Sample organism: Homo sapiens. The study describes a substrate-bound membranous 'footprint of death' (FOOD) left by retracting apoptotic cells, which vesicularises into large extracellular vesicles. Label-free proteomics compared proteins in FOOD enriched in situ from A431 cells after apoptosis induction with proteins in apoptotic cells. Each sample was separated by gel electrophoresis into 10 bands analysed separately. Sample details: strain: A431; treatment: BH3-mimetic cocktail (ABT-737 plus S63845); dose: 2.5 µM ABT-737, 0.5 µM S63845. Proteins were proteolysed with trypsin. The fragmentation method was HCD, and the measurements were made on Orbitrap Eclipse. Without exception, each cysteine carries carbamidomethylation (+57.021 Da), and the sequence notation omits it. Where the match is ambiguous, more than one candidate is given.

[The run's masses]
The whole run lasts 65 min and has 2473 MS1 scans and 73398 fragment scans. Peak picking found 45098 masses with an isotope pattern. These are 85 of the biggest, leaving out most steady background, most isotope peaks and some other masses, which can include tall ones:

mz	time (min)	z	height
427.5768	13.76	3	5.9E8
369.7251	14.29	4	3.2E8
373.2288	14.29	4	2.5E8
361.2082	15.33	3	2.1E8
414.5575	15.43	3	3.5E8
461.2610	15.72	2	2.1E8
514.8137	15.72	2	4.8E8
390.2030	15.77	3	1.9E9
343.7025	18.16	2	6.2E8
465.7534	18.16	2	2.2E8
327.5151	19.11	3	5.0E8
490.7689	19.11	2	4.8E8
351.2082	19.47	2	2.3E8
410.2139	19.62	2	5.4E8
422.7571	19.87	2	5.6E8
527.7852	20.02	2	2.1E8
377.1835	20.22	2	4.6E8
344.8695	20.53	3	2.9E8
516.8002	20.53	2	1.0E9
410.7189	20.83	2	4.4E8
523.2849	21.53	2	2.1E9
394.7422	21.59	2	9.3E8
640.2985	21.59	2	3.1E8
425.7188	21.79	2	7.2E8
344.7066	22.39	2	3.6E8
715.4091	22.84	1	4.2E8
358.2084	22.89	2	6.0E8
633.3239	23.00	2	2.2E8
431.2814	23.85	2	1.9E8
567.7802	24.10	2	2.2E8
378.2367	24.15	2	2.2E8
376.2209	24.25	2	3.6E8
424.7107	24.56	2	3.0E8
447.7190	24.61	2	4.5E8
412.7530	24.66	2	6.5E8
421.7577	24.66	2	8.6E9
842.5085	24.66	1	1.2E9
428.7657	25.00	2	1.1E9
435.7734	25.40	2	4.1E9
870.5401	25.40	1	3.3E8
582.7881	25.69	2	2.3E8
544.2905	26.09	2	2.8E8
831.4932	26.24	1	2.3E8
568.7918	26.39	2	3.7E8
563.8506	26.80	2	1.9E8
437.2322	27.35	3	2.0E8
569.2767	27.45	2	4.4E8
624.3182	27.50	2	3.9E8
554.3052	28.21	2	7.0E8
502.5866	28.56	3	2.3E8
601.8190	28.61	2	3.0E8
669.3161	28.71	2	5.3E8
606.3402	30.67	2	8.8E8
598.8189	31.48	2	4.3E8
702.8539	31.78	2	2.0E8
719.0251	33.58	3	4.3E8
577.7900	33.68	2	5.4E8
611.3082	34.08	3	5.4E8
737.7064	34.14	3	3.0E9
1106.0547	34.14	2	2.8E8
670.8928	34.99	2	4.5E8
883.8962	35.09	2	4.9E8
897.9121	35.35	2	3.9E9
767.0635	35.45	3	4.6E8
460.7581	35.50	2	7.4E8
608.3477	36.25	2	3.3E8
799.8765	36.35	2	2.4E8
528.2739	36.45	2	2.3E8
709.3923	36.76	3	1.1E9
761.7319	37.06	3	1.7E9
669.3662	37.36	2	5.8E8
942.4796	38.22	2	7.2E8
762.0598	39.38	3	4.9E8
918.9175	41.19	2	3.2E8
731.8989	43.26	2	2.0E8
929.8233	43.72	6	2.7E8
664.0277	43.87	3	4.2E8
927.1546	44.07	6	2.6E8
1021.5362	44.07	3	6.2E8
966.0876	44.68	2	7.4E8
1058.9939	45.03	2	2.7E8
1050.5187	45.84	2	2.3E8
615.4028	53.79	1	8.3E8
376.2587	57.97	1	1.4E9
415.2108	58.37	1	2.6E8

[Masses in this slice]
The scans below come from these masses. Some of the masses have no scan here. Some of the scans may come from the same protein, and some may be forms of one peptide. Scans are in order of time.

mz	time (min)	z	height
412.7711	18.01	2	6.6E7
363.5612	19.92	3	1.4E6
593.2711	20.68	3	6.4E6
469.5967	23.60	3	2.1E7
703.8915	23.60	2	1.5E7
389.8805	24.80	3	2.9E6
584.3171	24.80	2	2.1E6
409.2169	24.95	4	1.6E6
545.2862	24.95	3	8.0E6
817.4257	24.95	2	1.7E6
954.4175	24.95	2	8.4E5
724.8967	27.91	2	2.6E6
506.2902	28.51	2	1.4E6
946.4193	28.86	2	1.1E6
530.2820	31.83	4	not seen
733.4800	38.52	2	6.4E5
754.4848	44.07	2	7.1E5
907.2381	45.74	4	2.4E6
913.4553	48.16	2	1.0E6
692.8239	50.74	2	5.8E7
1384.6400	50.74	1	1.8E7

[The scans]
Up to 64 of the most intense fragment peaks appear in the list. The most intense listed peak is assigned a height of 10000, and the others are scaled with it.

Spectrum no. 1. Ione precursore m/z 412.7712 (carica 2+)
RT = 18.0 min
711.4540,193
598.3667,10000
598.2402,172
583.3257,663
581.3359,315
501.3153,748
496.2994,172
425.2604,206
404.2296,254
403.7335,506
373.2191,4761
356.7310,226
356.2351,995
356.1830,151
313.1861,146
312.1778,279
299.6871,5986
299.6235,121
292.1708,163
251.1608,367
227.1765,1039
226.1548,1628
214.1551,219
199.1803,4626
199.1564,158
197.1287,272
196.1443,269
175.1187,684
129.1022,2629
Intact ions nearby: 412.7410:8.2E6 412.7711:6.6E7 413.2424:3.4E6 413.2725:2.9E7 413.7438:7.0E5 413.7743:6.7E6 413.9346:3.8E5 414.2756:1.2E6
Peak labels:
m/z 175.1187: y1
m/z 199.1803: a2
m/z 226.1548: int. PK
m/z 227.1765: b2
m/z 251.1608: y4²⁺
m/z 299.6871: y5²⁺
m/z 373.2191: y3
m/z 501.3153: y4
m/z 581.3359: y5-NH3
m/z 598.3667: y5
m/z 711.4540: y6
Ranked matches:
1. ILPKPTR (very likely, 85%)
From: Small ribosomal subunit protein eS7 (RPS7, P62081)

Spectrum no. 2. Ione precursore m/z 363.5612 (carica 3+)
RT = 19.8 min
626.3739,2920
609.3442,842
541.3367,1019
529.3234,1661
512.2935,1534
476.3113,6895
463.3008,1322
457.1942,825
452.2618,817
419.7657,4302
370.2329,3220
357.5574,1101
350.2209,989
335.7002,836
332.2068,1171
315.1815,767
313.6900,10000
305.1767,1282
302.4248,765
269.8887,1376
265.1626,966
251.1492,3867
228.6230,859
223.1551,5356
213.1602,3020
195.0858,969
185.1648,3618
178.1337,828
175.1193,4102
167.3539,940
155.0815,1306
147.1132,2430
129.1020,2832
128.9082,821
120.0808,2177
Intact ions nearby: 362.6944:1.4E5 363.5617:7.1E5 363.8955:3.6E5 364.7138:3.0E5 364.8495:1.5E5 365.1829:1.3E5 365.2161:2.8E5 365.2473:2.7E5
Peak labels:
m/z 175.1193: y1
m/z 185.1648: int. LV-CO
m/z 213.1602: int. LV
m/z 223.1551: a2
m/z 251.1492: b2
m/z 265.1626: y4²⁺
m/z 305.1767: y5-NH3²⁺
m/z 313.6900: y5²⁺
m/z 332.2068: b3-H2O
m/z 350.2209: b3
m/z 357.5574: precursor-H2O³⁺
m/z 370.2329: y6²⁺
m/z 419.7657: y7²⁺
m/z 452.2618: int. PPTR
m/z 463.3008: b4
m/z 476.3113: y8²⁺
m/z 512.2935: y4-NH3
m/z 529.3234: y4
m/z 609.3442: y5-NH3
m/z 626.3739: y5
Ranked matches:
1. HLVLPPTRR (near certain, 99%)
From: 5'(3')-deoxyribonucleotidase, cytosolic type (NT5C, Q8TCD5)

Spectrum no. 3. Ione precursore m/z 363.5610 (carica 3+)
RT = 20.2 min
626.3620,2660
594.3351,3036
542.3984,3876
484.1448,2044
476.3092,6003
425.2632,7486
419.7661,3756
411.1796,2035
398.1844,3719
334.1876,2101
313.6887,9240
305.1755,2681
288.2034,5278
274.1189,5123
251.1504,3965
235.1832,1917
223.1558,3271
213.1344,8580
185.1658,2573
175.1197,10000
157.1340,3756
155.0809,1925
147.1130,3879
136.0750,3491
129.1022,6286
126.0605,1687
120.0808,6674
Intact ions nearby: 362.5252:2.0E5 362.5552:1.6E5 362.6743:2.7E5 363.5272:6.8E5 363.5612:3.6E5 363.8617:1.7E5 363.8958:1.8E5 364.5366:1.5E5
Same precursor as scan 2 and at about the same time. Shared peaks include that scan's b2, y1, y5, y5²⁺, y7²⁺ and y8²⁺.
Peak labels:
m/z 175.1197: y1
m/z 223.1558: a2
m/z 251.1504: b2
m/z 305.1755: y5-NH3²⁺
m/z 313.6887: y5²⁺
m/z 419.7661: y7²⁺
m/z 476.3092: y8²⁺
m/z 626.3620: y5
Ranked matches:
1. HLVLPPTRR (very likely, 95%)
From: 5'(3')-deoxyribonucleotidase, cytosolic type (NT5C, Q8TCD5)

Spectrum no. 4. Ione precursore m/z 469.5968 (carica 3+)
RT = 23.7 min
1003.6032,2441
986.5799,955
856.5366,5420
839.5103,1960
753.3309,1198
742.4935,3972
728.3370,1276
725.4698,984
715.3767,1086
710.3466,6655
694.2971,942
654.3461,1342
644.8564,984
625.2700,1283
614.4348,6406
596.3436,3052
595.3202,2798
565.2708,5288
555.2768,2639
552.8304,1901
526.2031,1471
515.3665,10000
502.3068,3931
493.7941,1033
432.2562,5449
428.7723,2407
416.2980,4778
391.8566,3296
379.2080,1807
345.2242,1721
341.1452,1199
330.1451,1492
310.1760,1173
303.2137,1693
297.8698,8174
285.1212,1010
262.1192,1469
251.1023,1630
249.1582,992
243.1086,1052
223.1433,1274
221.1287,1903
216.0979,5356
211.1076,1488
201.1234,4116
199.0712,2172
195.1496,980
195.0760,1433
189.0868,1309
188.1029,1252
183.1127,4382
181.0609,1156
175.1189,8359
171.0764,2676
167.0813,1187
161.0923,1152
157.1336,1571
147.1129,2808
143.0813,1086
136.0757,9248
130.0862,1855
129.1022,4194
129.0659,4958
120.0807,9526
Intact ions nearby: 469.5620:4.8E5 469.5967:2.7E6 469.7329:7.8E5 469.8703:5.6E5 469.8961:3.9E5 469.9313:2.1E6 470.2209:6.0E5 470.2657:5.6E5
Peak labels:
m/z 120.0807: imm(F)
m/z 161.0923: int. ST-CO
m/z 171.0764: int. ST-H2O
m/z 175.1189: y1
m/z 188.1029: a2
m/z 189.0868: int. ST
m/z 199.0712: b2-NH3
m/z 216.0979: b2
m/z 243.1086: int. NQ
m/z 262.1192: int. FN
m/z 285.1212: b3-H2O
m/z 303.2137: y2
m/z 416.2980: y3
m/z 428.7723: y7²⁺
m/z 493.7941: y8-NH3²⁺
m/z 502.3068: y8²⁺
m/z 515.3665: y4
m/z 552.8304: y9²⁺
m/z 596.3436: y10²⁺
m/z 614.4348: y5
m/z 644.8564: y11-NH3²⁺
m/z 725.4698: y6-NH3
m/z 742.4935: y6
m/z 839.5103: y7-NH3
m/z 856.5366: y7
m/z 986.5799: y8-NH3
m/z 1003.6032: y8
Ranked matches:
1. TNSTFNQVVLKR (near certain, 99%)
From: Large ribosomal subunit protein eL18 (RPL18, Q07020)

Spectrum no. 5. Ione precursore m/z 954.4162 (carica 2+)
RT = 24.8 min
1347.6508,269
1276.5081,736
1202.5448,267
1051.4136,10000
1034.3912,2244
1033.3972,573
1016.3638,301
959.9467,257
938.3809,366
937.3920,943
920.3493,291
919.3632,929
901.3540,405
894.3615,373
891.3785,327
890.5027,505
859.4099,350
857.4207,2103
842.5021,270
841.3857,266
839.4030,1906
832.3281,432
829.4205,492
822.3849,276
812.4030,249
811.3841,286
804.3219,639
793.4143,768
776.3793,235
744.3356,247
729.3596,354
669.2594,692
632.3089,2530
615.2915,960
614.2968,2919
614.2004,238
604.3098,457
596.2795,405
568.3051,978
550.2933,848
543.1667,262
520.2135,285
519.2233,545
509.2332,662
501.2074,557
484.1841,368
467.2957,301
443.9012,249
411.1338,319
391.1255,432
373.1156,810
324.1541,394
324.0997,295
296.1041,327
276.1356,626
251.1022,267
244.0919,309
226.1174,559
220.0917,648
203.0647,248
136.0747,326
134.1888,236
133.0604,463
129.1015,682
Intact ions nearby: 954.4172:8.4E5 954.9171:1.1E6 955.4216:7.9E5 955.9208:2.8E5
Peak labels:
m/z 133.0604: y1
m/z 136.0747: imm(Y)
m/z 203.0647: y2-NH3
m/z 220.0917: y2
m/z 226.1174: int. PQ
m/z 244.0919: b2
m/z 251.1022: int. YS
m/z 276.1356: int. M(+15.99)K
m/z 296.1041: int. CY-CO
m/z 324.0997: int. CY
m/z 324.1541: int. PPE
m/z 373.1156: b3-H2O
m/z 391.1255: b3
m/z 411.1338: int. CYS
m/z 467.2957: int. KLPQ
m/z 501.2074: b4-H2O
m/z 509.2332: int. PPEGQ
m/z 519.2233: b4
m/z 568.3051: b5-CH4SO
m/z 604.3098: a5
m/z 614.2968: b5-H2O
m/z 632.3089: b5
m/z 729.3596: b6
m/z 793.4143: b7-CH4SO
m/z 829.4205: a7
m/z 839.4030: b7-H2O
m/z 857.4207: b7
m/z 1033.3972: y9-H2O
m/z 1034.3912: y9-NH3
m/z 1051.4136: y9
m/z 1276.5081: y11
m/z 1347.6508: b12-H2O
Ranked matches:
1. ENM(+15.99)KLPQPPEGQCYSN (near certain, 99%)
From: Ubiquitin-conjugating enzyme E2 variant 1 (UBE2V1, Q13404)

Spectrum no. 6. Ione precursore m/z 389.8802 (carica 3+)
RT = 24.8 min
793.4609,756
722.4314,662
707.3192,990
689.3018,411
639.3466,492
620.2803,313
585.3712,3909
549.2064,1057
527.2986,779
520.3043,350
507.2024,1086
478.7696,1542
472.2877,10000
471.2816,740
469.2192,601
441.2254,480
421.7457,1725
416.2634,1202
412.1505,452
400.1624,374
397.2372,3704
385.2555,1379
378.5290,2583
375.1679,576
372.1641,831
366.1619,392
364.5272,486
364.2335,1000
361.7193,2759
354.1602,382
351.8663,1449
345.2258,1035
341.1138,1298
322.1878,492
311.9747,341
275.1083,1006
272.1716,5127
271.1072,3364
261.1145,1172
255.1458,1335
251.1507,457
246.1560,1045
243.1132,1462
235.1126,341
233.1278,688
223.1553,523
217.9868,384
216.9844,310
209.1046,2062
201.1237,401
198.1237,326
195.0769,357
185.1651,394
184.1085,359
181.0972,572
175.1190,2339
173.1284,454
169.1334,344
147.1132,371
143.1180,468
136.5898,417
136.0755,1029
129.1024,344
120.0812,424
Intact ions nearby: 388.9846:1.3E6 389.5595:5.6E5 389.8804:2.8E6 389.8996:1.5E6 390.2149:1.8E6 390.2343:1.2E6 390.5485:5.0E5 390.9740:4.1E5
Peak labels:
m/z 136.0755: imm(Y)
m/z 136.5898: y2²⁺
m/z 173.1284: int. IS-CO
m/z 175.1190: y1
m/z 184.1085: a2
m/z 195.0769: b2-NH3
m/z 201.1237: int. IS
m/z 209.1046: int. AH
m/z 223.1553: int. HI-CO
m/z 251.1507: int. HI
m/z 255.1458: y2-NH3
m/z 272.1716: y2
m/z 322.1878: int. AHI
m/z 351.8663: y9³⁺
m/z 361.7193: y6²⁺
m/z 372.1641: int. YAH
m/z 375.1679: b3
m/z 385.2555: y3
m/z 397.2372: y7²⁺
m/z 469.2192: int. PYAH
m/z 472.2877: y4
m/z 478.7696: y8²⁺
m/z 527.2986: y9²⁺
m/z 585.3712: y5
m/z 722.4314: y6
m/z 793.4609: y7
Ranked matches:
1. NPYAHISIPR (near certain, 99%)
From: Cysteine-rich tail protein 1 (CYSRT1, A8MQ03)

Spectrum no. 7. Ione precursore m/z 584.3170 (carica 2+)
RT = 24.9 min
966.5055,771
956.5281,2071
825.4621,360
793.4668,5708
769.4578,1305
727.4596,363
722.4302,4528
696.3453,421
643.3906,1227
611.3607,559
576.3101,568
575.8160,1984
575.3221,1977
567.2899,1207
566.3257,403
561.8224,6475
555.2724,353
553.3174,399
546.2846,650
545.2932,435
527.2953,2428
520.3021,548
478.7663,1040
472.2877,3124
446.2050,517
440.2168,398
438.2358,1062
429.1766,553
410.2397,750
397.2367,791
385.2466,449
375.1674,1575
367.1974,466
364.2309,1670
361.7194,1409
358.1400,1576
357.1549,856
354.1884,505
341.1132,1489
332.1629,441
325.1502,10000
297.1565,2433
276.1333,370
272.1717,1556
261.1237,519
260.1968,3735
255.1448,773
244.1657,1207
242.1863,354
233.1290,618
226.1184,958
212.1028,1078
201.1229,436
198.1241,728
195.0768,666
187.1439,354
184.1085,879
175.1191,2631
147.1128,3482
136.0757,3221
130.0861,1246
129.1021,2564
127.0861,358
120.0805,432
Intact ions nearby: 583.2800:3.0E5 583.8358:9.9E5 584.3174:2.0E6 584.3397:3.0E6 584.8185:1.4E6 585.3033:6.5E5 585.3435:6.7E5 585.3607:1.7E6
Same neutral mass as scan 6, in a different charge state and at about the same time. Shared peaks include that scan's y2, y4, y6, y6²⁺, y7, y7²⁺, y8²⁺ and y9²⁺.
Peak labels:
m/z 136.0757: imm(Y)
m/z 175.1191: y1
m/z 184.1085: a2
m/z 195.0768: b2-NH3
m/z 201.1229: int. IS
m/z 212.1028: b2
m/z 233.1290: int. PY-CO
m/z 255.1448: y2-NH3
m/z 261.1237: int. PY
m/z 272.1717: y2
m/z 332.1629: int. PYA
m/z 357.1549: b3-H2O
m/z 358.1400: b3-NH3
m/z 361.7194: y6²⁺
m/z 375.1674: b3
m/z 397.2367: y7²⁺
m/z 429.1766: b4-NH3
m/z 440.2168: b8-NH3²⁺
m/z 446.2050: b4
m/z 472.2877: y4
m/z 478.7663: y8²⁺
m/z 527.2953: y9²⁺
m/z 696.3453: b6
m/z 722.4302: y6
m/z 793.4668: y7
m/z 956.5281: y8
Ranked matches:
1. NPYAHISIPR (near certain, 99%)
From: Cysteine-rich tail protein 1 (CYSRT1, A8MQ03)

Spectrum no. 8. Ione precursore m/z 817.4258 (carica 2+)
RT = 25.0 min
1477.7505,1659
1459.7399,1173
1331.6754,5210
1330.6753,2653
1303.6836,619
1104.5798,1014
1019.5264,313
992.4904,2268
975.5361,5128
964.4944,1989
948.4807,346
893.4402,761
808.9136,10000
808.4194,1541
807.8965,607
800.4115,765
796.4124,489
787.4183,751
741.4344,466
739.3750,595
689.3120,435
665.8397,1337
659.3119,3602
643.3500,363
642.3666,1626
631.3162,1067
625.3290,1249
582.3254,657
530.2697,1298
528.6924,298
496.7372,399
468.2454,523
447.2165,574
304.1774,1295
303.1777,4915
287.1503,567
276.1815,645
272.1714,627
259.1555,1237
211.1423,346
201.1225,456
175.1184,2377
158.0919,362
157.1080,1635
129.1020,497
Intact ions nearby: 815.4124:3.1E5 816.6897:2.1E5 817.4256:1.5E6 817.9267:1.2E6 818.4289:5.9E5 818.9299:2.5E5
Peak labels:
m/z 157.1080: y1-H2O
m/z 158.0919: y1-NH3
m/z 175.1184: y1
m/z 211.1423: int. PL
m/z 276.1815: a2
m/z 287.1503: b2-NH3
m/z 303.1777: y2
m/z 304.1774: b2
m/z 447.2165: b7²⁺
m/z 468.2454: int. PLEQ
m/z 530.2697: b4
m/z 625.3290: y5-NH3
m/z 631.3162: a5
m/z 642.3666: y5
m/z 659.3119: b5
m/z 665.8397: y11²⁺
m/z 739.3750: y12²⁺
m/z 741.4344: y6
m/z 808.4194: precursor-H2O²⁺
m/z 808.9136: precursor-NH3²⁺
m/z 893.4402: b7
m/z 964.4944: a8
m/z 975.5361: y8
m/z 992.4904: b8
m/z 1104.5798: y9
m/z 1303.6836: a11
m/z 1330.6753: y11
m/z 1331.6754: b11
m/z 1459.7399: b12
m/z 1477.7505: y12
Ranked matches:
1. RFPEEPHVPLEQR (near certain, 99%)
From: 5'(3')-deoxyribonucleotidase, cytosolic type (NT5C, Q8TCD5)

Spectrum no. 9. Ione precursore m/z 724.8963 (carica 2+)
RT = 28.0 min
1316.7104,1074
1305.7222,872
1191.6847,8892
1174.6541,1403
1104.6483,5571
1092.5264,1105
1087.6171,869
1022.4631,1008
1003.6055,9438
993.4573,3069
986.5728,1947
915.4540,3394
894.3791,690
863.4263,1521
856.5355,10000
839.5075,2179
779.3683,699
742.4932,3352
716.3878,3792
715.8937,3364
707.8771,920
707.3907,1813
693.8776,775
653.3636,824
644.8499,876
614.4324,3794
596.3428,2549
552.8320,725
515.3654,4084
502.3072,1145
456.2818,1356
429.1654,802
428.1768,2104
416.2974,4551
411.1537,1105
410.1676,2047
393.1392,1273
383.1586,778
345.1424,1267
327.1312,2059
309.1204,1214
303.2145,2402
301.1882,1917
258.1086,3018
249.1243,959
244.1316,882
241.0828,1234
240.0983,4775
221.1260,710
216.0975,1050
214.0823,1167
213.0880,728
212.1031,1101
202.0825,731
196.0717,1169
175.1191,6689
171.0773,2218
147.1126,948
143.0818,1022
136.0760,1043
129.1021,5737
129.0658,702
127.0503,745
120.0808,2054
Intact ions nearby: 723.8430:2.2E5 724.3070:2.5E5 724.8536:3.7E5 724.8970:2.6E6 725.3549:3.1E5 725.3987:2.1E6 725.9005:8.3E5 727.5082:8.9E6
Against scan 4, this peptide measures about 42.01 Da heavier. Recurring here: scan 4's y4, y5, y6, y7, y8, y8²⁺, y9²⁺ and y10²⁺. Moved by the same mass: that scan's b2 to 258.1086.
Peak labels:
m/z 120.0808: imm(F)
m/z 175.1191: y1
m/z 202.0825: int. NS
m/z 240.0983: b2-H2O
m/z 241.0828: b2-NH3
m/z 249.1243: int. TF
m/z 258.1086: b2
m/z 303.2145: y2
m/z 327.1312: b3-H2O
m/z 345.1424: b3
m/z 416.2974: y3
m/z 428.1768: b4-H2O
m/z 429.1654: b4-NH3
m/z 502.3072: y8²⁺
m/z 515.3654: y4
m/z 552.8320: y9²⁺
m/z 596.3428: y10²⁺
m/z 614.4324: y5
m/z 644.8499: y11-NH3²⁺
m/z 653.3636: y11²⁺
m/z 715.8937: precursor-H2O²⁺
m/z 716.3878: precursor-NH3²⁺
m/z 742.4932: y6
m/z 839.5075: y7-NH3
m/z 856.5355: y7
m/z 986.5728: y8-NH3
m/z 1003.6055: y8
m/z 1087.6171: y9-NH3
m/z 1104.6483: y9
m/z 1174.6541: y10-NH3
m/z 1191.6847: y10
m/z 1305.7222: y11
Ranked matches:
1. (+42.01)-TNSTFNQVVLKR (very likely, 85%)
From: Large ribosomal subunit protein eL18 (RPL18, Q07020)

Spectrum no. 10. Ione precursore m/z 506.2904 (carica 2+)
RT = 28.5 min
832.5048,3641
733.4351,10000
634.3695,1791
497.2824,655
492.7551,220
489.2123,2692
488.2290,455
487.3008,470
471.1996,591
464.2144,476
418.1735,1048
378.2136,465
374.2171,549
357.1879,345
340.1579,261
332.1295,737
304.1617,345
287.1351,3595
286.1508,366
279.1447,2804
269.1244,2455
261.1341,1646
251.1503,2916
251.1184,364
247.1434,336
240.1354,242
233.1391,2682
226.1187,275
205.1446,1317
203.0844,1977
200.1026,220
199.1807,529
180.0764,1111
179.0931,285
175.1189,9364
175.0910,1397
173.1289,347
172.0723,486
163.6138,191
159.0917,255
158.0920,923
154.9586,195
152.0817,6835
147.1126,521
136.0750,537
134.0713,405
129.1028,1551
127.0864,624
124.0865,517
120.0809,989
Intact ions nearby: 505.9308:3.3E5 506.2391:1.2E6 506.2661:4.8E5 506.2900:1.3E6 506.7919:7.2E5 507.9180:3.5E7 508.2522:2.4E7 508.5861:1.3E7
Peak labels:
m/z 120.0809: imm(F)
m/z 152.0817: a1
m/z 158.0920: y1-NH3
m/z 175.1189: y1
m/z 180.0764: b1
m/z 200.1026: int. AQ
m/z 247.1434: int. VF
m/z 251.1503: a2
m/z 261.1341: b2-H2O
m/z 279.1447: b2
m/z 286.1508: y2-NH3
m/z 357.1879: y3-NH3
m/z 374.2171: y3
m/z 378.2136: b3
m/z 487.3008: y4
m/z 497.2824: precursor-H2O²⁺
m/z 634.3695: y5
m/z 733.4351: y6
m/z 832.5048: y7
Ranked matches:
1. (+42.01)-HVVFIAQR (very likely, 90%)
From: Small ribosomal subunit protein eS7 (RPS7, P62081)

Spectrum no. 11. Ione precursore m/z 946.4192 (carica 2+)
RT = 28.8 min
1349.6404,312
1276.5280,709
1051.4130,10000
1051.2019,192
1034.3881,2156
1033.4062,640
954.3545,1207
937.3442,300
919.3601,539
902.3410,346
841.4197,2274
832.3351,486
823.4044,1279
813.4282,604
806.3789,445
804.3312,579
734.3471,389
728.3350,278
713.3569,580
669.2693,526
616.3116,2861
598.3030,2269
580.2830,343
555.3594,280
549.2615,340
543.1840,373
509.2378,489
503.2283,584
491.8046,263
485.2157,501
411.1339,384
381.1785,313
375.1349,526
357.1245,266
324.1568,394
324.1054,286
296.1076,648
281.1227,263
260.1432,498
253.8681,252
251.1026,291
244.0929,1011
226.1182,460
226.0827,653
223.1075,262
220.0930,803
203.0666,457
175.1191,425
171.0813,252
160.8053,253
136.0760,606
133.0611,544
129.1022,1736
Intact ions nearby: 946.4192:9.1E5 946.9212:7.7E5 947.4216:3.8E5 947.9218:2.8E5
Compared with scan 5, the neutral mass is about 15.99 Da lighter. Shared peaks include that scan's b2, y1, y2, y9 and y11. Moved by the same mass: scan 5's b3 to 375.1349, b4 to 503.2283, b5 to 616.3116, b6 to 713.3569, b7 to 841.4197.
Peak labels:
m/z 133.0611: y1
m/z 136.0760: imm(Y)
m/z 203.0666: y2-NH3
m/z 220.0930: y2
m/z 223.1075: int. YS-CO
m/z 226.0827: b2-H2O
m/z 226.1182: int. PQ
m/z 244.0929: b2
m/z 251.1026: int. YS
m/z 260.1432: int. MK
m/z 324.1568: int. PPE
m/z 357.1245: b3-H2O
m/z 375.1349: b3
m/z 381.1785: int. PPEG
m/z 411.1339: int. CYS
m/z 485.2157: b4-H2O
m/z 503.2283: b4
m/z 509.2378: int. PPEGQ
m/z 543.1840: y4
m/z 598.3030: b5-H2O
m/z 616.3116: b5
m/z 669.2693: int. PPEGQC
m/z 713.3569: b6
m/z 813.4282: a7
m/z 823.4044: b7-H2O
m/z 841.4197: b7
m/z 937.3442: y8-NH3
m/z 954.3545: y8
m/z 1033.4062: y9-H2O
m/z 1034.3881: y9-NH3
m/z 1051.4130: y9
m/z 1276.5280: y11
m/z 1349.6404: b12
Ranked matches:
1. ENMKLPQPPEGQCYSN (near certain, 99%)
From: Ubiquitin-conjugating enzyme E2 variant 1 (UBE2V1, Q13404)

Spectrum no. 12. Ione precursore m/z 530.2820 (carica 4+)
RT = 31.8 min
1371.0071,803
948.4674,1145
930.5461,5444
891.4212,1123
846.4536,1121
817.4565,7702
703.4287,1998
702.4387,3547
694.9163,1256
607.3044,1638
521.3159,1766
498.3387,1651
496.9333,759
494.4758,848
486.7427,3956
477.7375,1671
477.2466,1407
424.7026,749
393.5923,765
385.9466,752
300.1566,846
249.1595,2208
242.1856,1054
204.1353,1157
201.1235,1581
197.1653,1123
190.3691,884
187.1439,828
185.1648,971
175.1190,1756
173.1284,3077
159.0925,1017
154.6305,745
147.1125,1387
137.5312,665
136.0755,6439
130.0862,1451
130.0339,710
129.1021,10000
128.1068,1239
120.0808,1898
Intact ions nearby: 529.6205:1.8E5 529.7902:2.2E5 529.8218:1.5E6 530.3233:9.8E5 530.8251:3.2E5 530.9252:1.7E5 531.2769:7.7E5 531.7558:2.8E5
Peak labels: no ion series assigned
Ranked matches: no peptide assigned

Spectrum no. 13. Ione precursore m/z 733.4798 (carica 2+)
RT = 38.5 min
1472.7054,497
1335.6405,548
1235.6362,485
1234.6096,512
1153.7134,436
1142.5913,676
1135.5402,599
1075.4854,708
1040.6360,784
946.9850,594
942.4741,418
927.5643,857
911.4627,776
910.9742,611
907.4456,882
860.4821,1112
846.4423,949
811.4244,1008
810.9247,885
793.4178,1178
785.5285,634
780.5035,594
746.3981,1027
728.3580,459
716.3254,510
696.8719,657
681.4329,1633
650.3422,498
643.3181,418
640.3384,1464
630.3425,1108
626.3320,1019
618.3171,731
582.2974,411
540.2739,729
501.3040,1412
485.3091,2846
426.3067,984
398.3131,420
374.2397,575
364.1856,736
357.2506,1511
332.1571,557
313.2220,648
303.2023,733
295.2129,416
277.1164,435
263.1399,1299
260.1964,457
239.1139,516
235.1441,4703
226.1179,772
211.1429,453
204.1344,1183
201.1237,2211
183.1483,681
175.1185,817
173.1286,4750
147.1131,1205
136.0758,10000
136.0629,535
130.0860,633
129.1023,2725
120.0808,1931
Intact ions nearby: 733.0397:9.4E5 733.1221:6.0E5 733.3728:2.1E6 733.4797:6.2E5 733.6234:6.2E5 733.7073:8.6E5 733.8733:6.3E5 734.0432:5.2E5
Peak labels:
m/z 120.0808: imm(F)
m/z 129.1023: y1-H2O
m/z 130.0860: y1-NH3
m/z 147.1131: y1
m/z 260.1964: y2
m/z 295.2129: b3-H2O
m/z 313.2220: b3
m/z 398.3131: a4
m/z 426.3067: b4
m/z 485.3091: y4
m/z 681.4329: y6
m/z 780.5035: y7
m/z 785.5285: b7
m/z 927.5643: y8
m/z 1040.6360: y9
m/z 1153.7134: y10
Ranked matches:
1. KAIIIFVPVPQLK (near certain, 99%)
From: Small ribosomal subunit protein eS7 (RPS7, P62081)

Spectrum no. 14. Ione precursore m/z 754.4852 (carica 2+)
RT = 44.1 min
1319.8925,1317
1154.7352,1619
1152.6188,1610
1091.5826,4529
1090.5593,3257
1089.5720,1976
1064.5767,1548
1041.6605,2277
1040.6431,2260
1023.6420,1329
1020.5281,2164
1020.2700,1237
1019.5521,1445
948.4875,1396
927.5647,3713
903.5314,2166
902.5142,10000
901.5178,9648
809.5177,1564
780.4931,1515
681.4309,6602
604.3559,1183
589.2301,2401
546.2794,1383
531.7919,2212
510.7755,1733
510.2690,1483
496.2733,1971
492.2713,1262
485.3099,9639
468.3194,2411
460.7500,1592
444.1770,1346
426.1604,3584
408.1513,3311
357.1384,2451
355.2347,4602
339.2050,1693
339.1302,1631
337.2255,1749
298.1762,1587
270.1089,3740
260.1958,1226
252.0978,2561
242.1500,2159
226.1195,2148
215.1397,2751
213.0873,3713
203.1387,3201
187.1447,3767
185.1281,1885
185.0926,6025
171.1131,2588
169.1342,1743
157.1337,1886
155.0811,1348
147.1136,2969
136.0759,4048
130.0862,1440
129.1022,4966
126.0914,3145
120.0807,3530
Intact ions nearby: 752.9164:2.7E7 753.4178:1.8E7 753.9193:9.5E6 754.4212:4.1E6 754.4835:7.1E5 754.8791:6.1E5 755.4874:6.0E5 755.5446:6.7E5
Against scan 13, the neutral mass is about 42.01 Da heavier. The peaks in common include that scan's y1, y2, y4, y6, y7, y8 and y9. Shifted by that mass: scan 13's b3 to 355.2347, b4 to 468.3194.
Peak labels:
m/z 120.0807: imm(F)
m/z 126.0914: imm(K(ac)-NH3)
m/z 129.1022: y1-H2O
m/z 130.0862: y1-NH3
m/z 147.1136: y1
m/z 242.1500: b2
m/z 260.1958: y2
m/z 337.2255: b3-H2O
m/z 339.2050: int. PQL
m/z 355.2347: b3
m/z 468.3194: b4
m/z 485.3099: y4
m/z 681.4309: y6
m/z 780.4931: y7
m/z 809.5177: b7-H2O
m/z 927.5647: y8
m/z 1023.6420: b9
m/z 1040.6431: y9
Ranked matches:
1. K(+42.01)AIIIFVPVPQLK (likely, 75%)
2. (+42.01)-KAIIIFVPVPQLK (long shot, 15%)
From: Small ribosomal subunit protein eS7 (RPS7, P62081)

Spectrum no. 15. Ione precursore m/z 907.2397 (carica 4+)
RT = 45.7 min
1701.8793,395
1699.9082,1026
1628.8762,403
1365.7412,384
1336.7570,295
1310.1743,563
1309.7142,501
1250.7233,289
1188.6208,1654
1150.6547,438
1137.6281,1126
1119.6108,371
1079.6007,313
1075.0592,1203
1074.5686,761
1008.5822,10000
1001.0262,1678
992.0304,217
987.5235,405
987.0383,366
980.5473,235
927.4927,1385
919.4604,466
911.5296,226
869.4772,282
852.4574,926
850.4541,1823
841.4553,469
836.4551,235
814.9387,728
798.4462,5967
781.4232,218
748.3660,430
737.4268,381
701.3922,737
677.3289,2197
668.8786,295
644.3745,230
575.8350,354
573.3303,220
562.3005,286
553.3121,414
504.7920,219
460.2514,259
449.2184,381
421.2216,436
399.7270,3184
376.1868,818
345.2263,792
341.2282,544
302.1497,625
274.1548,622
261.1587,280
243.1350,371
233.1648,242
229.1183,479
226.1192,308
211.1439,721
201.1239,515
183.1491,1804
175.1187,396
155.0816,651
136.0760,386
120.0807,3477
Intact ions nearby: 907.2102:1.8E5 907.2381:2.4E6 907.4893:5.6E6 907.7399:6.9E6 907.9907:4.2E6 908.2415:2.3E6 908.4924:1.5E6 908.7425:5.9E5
Peak labels:
m/z 120.0807: imm(F)
m/z 136.0760: imm(Y)
m/z 155.0816: int. PG
m/z 175.1187: y1
m/z 183.1491: int. PI-CO
m/z 201.1239: int. DL-CO
m/z 211.1439: int. PI
m/z 226.1192: int. APG
m/z 229.1183: int. DL
m/z 233.1648: int. FL-CO
m/z 243.1350: int. LE
m/z 261.1587: int. FL
m/z 302.1497: int. PGF
m/z 341.2282: b3
m/z 345.2263: y3
m/z 376.1868: int. FLD
m/z 399.7270: y8²⁺
m/z 449.2184: int. PGFF
m/z 460.2514: y4
m/z 504.7920: y10²⁺
m/z 553.3121: b5
m/z 562.3005: int. PGFFL
m/z 573.3303: y5
m/z 575.8350: b11²⁺
m/z 644.3745: y6
m/z 668.8786: b13²⁺
m/z 677.3289: int. PGFFLD
m/z 701.3922: y7
m/z 737.4268: b7
m/z 781.4232: y8-NH3
m/z 798.4462: y8
m/z 814.9387: b15²⁺
m/z 841.4553: b16-H2O²⁺
m/z 850.4541: b16²⁺
m/z 852.4574: b8
m/z 911.5296: y9
m/z 927.4927: b18²⁺
m/z 980.5473: b9
m/z 987.5235: y28³⁺
m/z 992.0304: b19-H2O²⁺
m/z 1001.0262: b19²⁺
m/z 1008.5822: y10
m/z 1074.5686: b20²⁺
m/z 1079.6007: b10
m/z 1119.6108: y11-H2O
m/z 1137.6281: y11
m/z 1150.6547: b11
m/z 1188.6208: b22²⁺
m/z 1250.7233: y12
m/z 1336.7570: b13
m/z 1365.7412: y13
m/z 1628.8762: b15
m/z 1699.9082: b16
Ranked matches:
1. ALRPDLADKVASVYEAPGFFLDLEPIPGALDAVR (near certain, 99%)
From: 5'(3')-deoxyribonucleotidase, cytosolic type (NT5C, Q8TCD5)

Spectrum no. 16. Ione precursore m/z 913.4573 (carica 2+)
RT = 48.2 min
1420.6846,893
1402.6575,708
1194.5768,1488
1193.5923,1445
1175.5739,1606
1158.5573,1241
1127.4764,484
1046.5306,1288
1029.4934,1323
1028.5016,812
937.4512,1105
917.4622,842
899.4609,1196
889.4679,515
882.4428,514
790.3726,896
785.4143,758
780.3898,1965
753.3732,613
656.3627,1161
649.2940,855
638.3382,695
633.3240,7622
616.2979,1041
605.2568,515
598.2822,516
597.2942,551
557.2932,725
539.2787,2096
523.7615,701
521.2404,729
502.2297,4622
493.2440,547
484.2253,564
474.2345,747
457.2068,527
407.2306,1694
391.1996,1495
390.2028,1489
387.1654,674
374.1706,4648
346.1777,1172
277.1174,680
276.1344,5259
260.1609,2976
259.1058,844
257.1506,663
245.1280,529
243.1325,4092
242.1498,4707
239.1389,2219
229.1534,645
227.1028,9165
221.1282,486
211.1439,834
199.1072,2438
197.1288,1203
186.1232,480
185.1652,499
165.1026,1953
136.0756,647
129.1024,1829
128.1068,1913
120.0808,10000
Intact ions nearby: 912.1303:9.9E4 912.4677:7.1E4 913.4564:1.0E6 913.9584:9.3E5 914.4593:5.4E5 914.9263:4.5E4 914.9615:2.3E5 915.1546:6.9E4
Peak labels:
m/z 120.0808: imm(F)
m/z 128.1068: a1
m/z 186.1232: int. GK
m/z 199.1072: int. PE-CO
m/z 227.1028: int. PE
m/z 229.1534: a2
m/z 239.1389: b2-H2O
m/z 242.1498: y2-H2O
m/z 243.1325: y2-NH3
m/z 245.1280: int. FP
m/z 257.1506: b2
m/z 259.1058: int. FE-H2O
m/z 260.1609: y2
m/z 276.1344: int. FQ
m/z 277.1174: int. FE
m/z 374.1706: int. EFP
m/z 390.2028: y3-NH3
m/z 407.2306: y3
m/z 502.2297: int. PEFQ
m/z 521.2404: int. FEFP
m/z 523.7615: b9²⁺
m/z 539.2787: b5-H2O
m/z 557.2932: b5
m/z 597.2942: b10²⁺
m/z 616.2979: y5-NH3
m/z 633.3240: y5
m/z 638.3382: b6-H2O
m/z 656.3627: b6
m/z 753.3732: b7-NH3
m/z 780.3898: y6
m/z 899.4609: b8-H2O
m/z 917.4622: b8
m/z 1028.5016: b9-H2O
m/z 1029.4934: b9-NH3
m/z 1046.5306: b9
m/z 1175.5739: b10-H2O
m/z 1193.5923: b10
m/z 1402.6575: b12-NH3
Ranked matches:
1. (+42.01)-LTGKDVNFEFPEFQL (likely, 75%)
From: Small ribosomal subunit protein eS7 (RPS7, P62081), if the peptide is right

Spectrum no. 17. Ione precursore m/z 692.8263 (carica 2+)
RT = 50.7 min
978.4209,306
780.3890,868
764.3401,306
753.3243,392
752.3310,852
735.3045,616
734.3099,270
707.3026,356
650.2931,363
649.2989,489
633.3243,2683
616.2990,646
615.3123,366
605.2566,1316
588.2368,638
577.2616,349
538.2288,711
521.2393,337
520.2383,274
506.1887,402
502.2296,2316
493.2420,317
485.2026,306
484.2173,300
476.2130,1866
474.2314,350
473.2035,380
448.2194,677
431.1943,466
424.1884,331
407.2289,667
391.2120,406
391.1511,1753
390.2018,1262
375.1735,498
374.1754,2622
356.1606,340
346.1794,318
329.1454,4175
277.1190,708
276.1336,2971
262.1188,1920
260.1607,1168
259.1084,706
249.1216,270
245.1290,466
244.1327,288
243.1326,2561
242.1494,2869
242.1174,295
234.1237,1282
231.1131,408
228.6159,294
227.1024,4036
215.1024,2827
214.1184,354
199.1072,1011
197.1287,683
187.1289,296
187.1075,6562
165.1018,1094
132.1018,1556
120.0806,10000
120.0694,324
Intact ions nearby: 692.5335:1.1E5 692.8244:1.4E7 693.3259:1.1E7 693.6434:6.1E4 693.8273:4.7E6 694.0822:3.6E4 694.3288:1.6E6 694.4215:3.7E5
Peak labels:
m/z 120.0806: imm(F)
m/z 132.1018: y1
m/z 187.1075: a2
m/z 199.1072: int. PE-CO
m/z 214.1184: int. VN
m/z 215.1024: b2
m/z 227.1024: int. PE
m/z 234.1237: int. NF-CO
m/z 242.1494: y2-H2O
m/z 243.1326: y2-NH3
m/z 245.1290: int. FP
m/z 249.1216: int. FE-CO
m/z 259.1084: int. FE-H2O
m/z 260.1607: y2
m/z 262.1188: int. NF
m/z 276.1336: int. FQ
m/z 277.1190: int. FE
m/z 329.1454: b3
m/z 390.2018: y3-NH3
m/z 407.2289: y3
m/z 424.1884: int. FEF
m/z 448.2194: a4
m/z 476.2130: b4
m/z 502.2296: int. PEFQ
m/z 521.2393: int. FEFP
m/z 538.2288: int. NFEF
m/z 577.2616: a5
m/z 605.2566: b5
m/z 615.3123: y5-H2O
m/z 616.2990: y5-NH3
m/z 633.3243: y5
m/z 734.3099: b6-H2O
m/z 735.3045: b6-NH3
m/z 752.3310: b6
m/z 780.3890: y6
m/z 978.4209: b8
Ranked matches:
1. DVNFEFPEFQL (near certain, 99%)
From: Small ribosomal subunit protein eS7 (RPS7, P62081)

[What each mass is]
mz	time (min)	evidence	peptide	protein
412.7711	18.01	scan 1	ILPKPTR	RPS7
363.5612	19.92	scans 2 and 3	HLVLPPTRR	NT5C
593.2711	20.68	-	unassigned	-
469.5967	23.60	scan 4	TNSTFNQVVLKR	RPL18
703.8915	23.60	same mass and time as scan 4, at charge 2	TNSTFNQVVLKR	RPL18
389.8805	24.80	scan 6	NPYAHISIPR	CYSRT1
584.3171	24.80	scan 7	NPYAHISIPR	CYSRT1
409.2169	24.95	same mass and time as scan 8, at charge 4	RFPEEPHVPLEQR	NT5C
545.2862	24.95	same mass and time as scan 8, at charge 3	RFPEEPHVPLEQR	NT5C
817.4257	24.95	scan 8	RFPEEPHVPLEQR	NT5C
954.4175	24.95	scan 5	ENM(+15.99)KLPQPPEGQCYSN	UBE2V1
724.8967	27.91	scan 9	(+42.01)-TNSTFNQVVLKR	RPL18
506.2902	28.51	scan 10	(+42.01)-HVVFIAQR	RPS7
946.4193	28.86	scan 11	ENMKLPQPPEGQCYSN	UBE2V1
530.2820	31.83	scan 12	unassigned	-
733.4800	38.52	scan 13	KAIIIFVPVPQLK	RPS7
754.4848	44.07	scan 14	K(+42.01)AIIIFVPVPQLK (site uncertain)	RPS7
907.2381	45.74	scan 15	ALRPDLADKVASVYEAPGFFLDLEPIPGALDAVR	NT5C
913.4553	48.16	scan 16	(+42.01)-LTGKDVNFEFPEFQL (uncertain)	RPS7, if the peptide is right
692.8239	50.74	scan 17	DVNFEFPEFQL	RPS7
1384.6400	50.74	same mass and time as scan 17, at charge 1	DVNFEFPEFQL	RPS7

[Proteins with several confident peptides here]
- Scans 1, 10, 13, 14 and 17: 4 peptides of Small ribosomal subunit protein eS7 (RPS7, P62081). These scans cover residues 58-70, 91-98, 100-106 and 184-194 of its 194 residues. Scan 16 may belong here too.
- Scans 2, 3, 8 and 15: 3 peptides of 5'(3')-deoxyribonucleotidase, cytosolic type (NT5C, Q8TCD5). These scans cover residues 29-41, 52-85 and 170-178 of its 201 residues.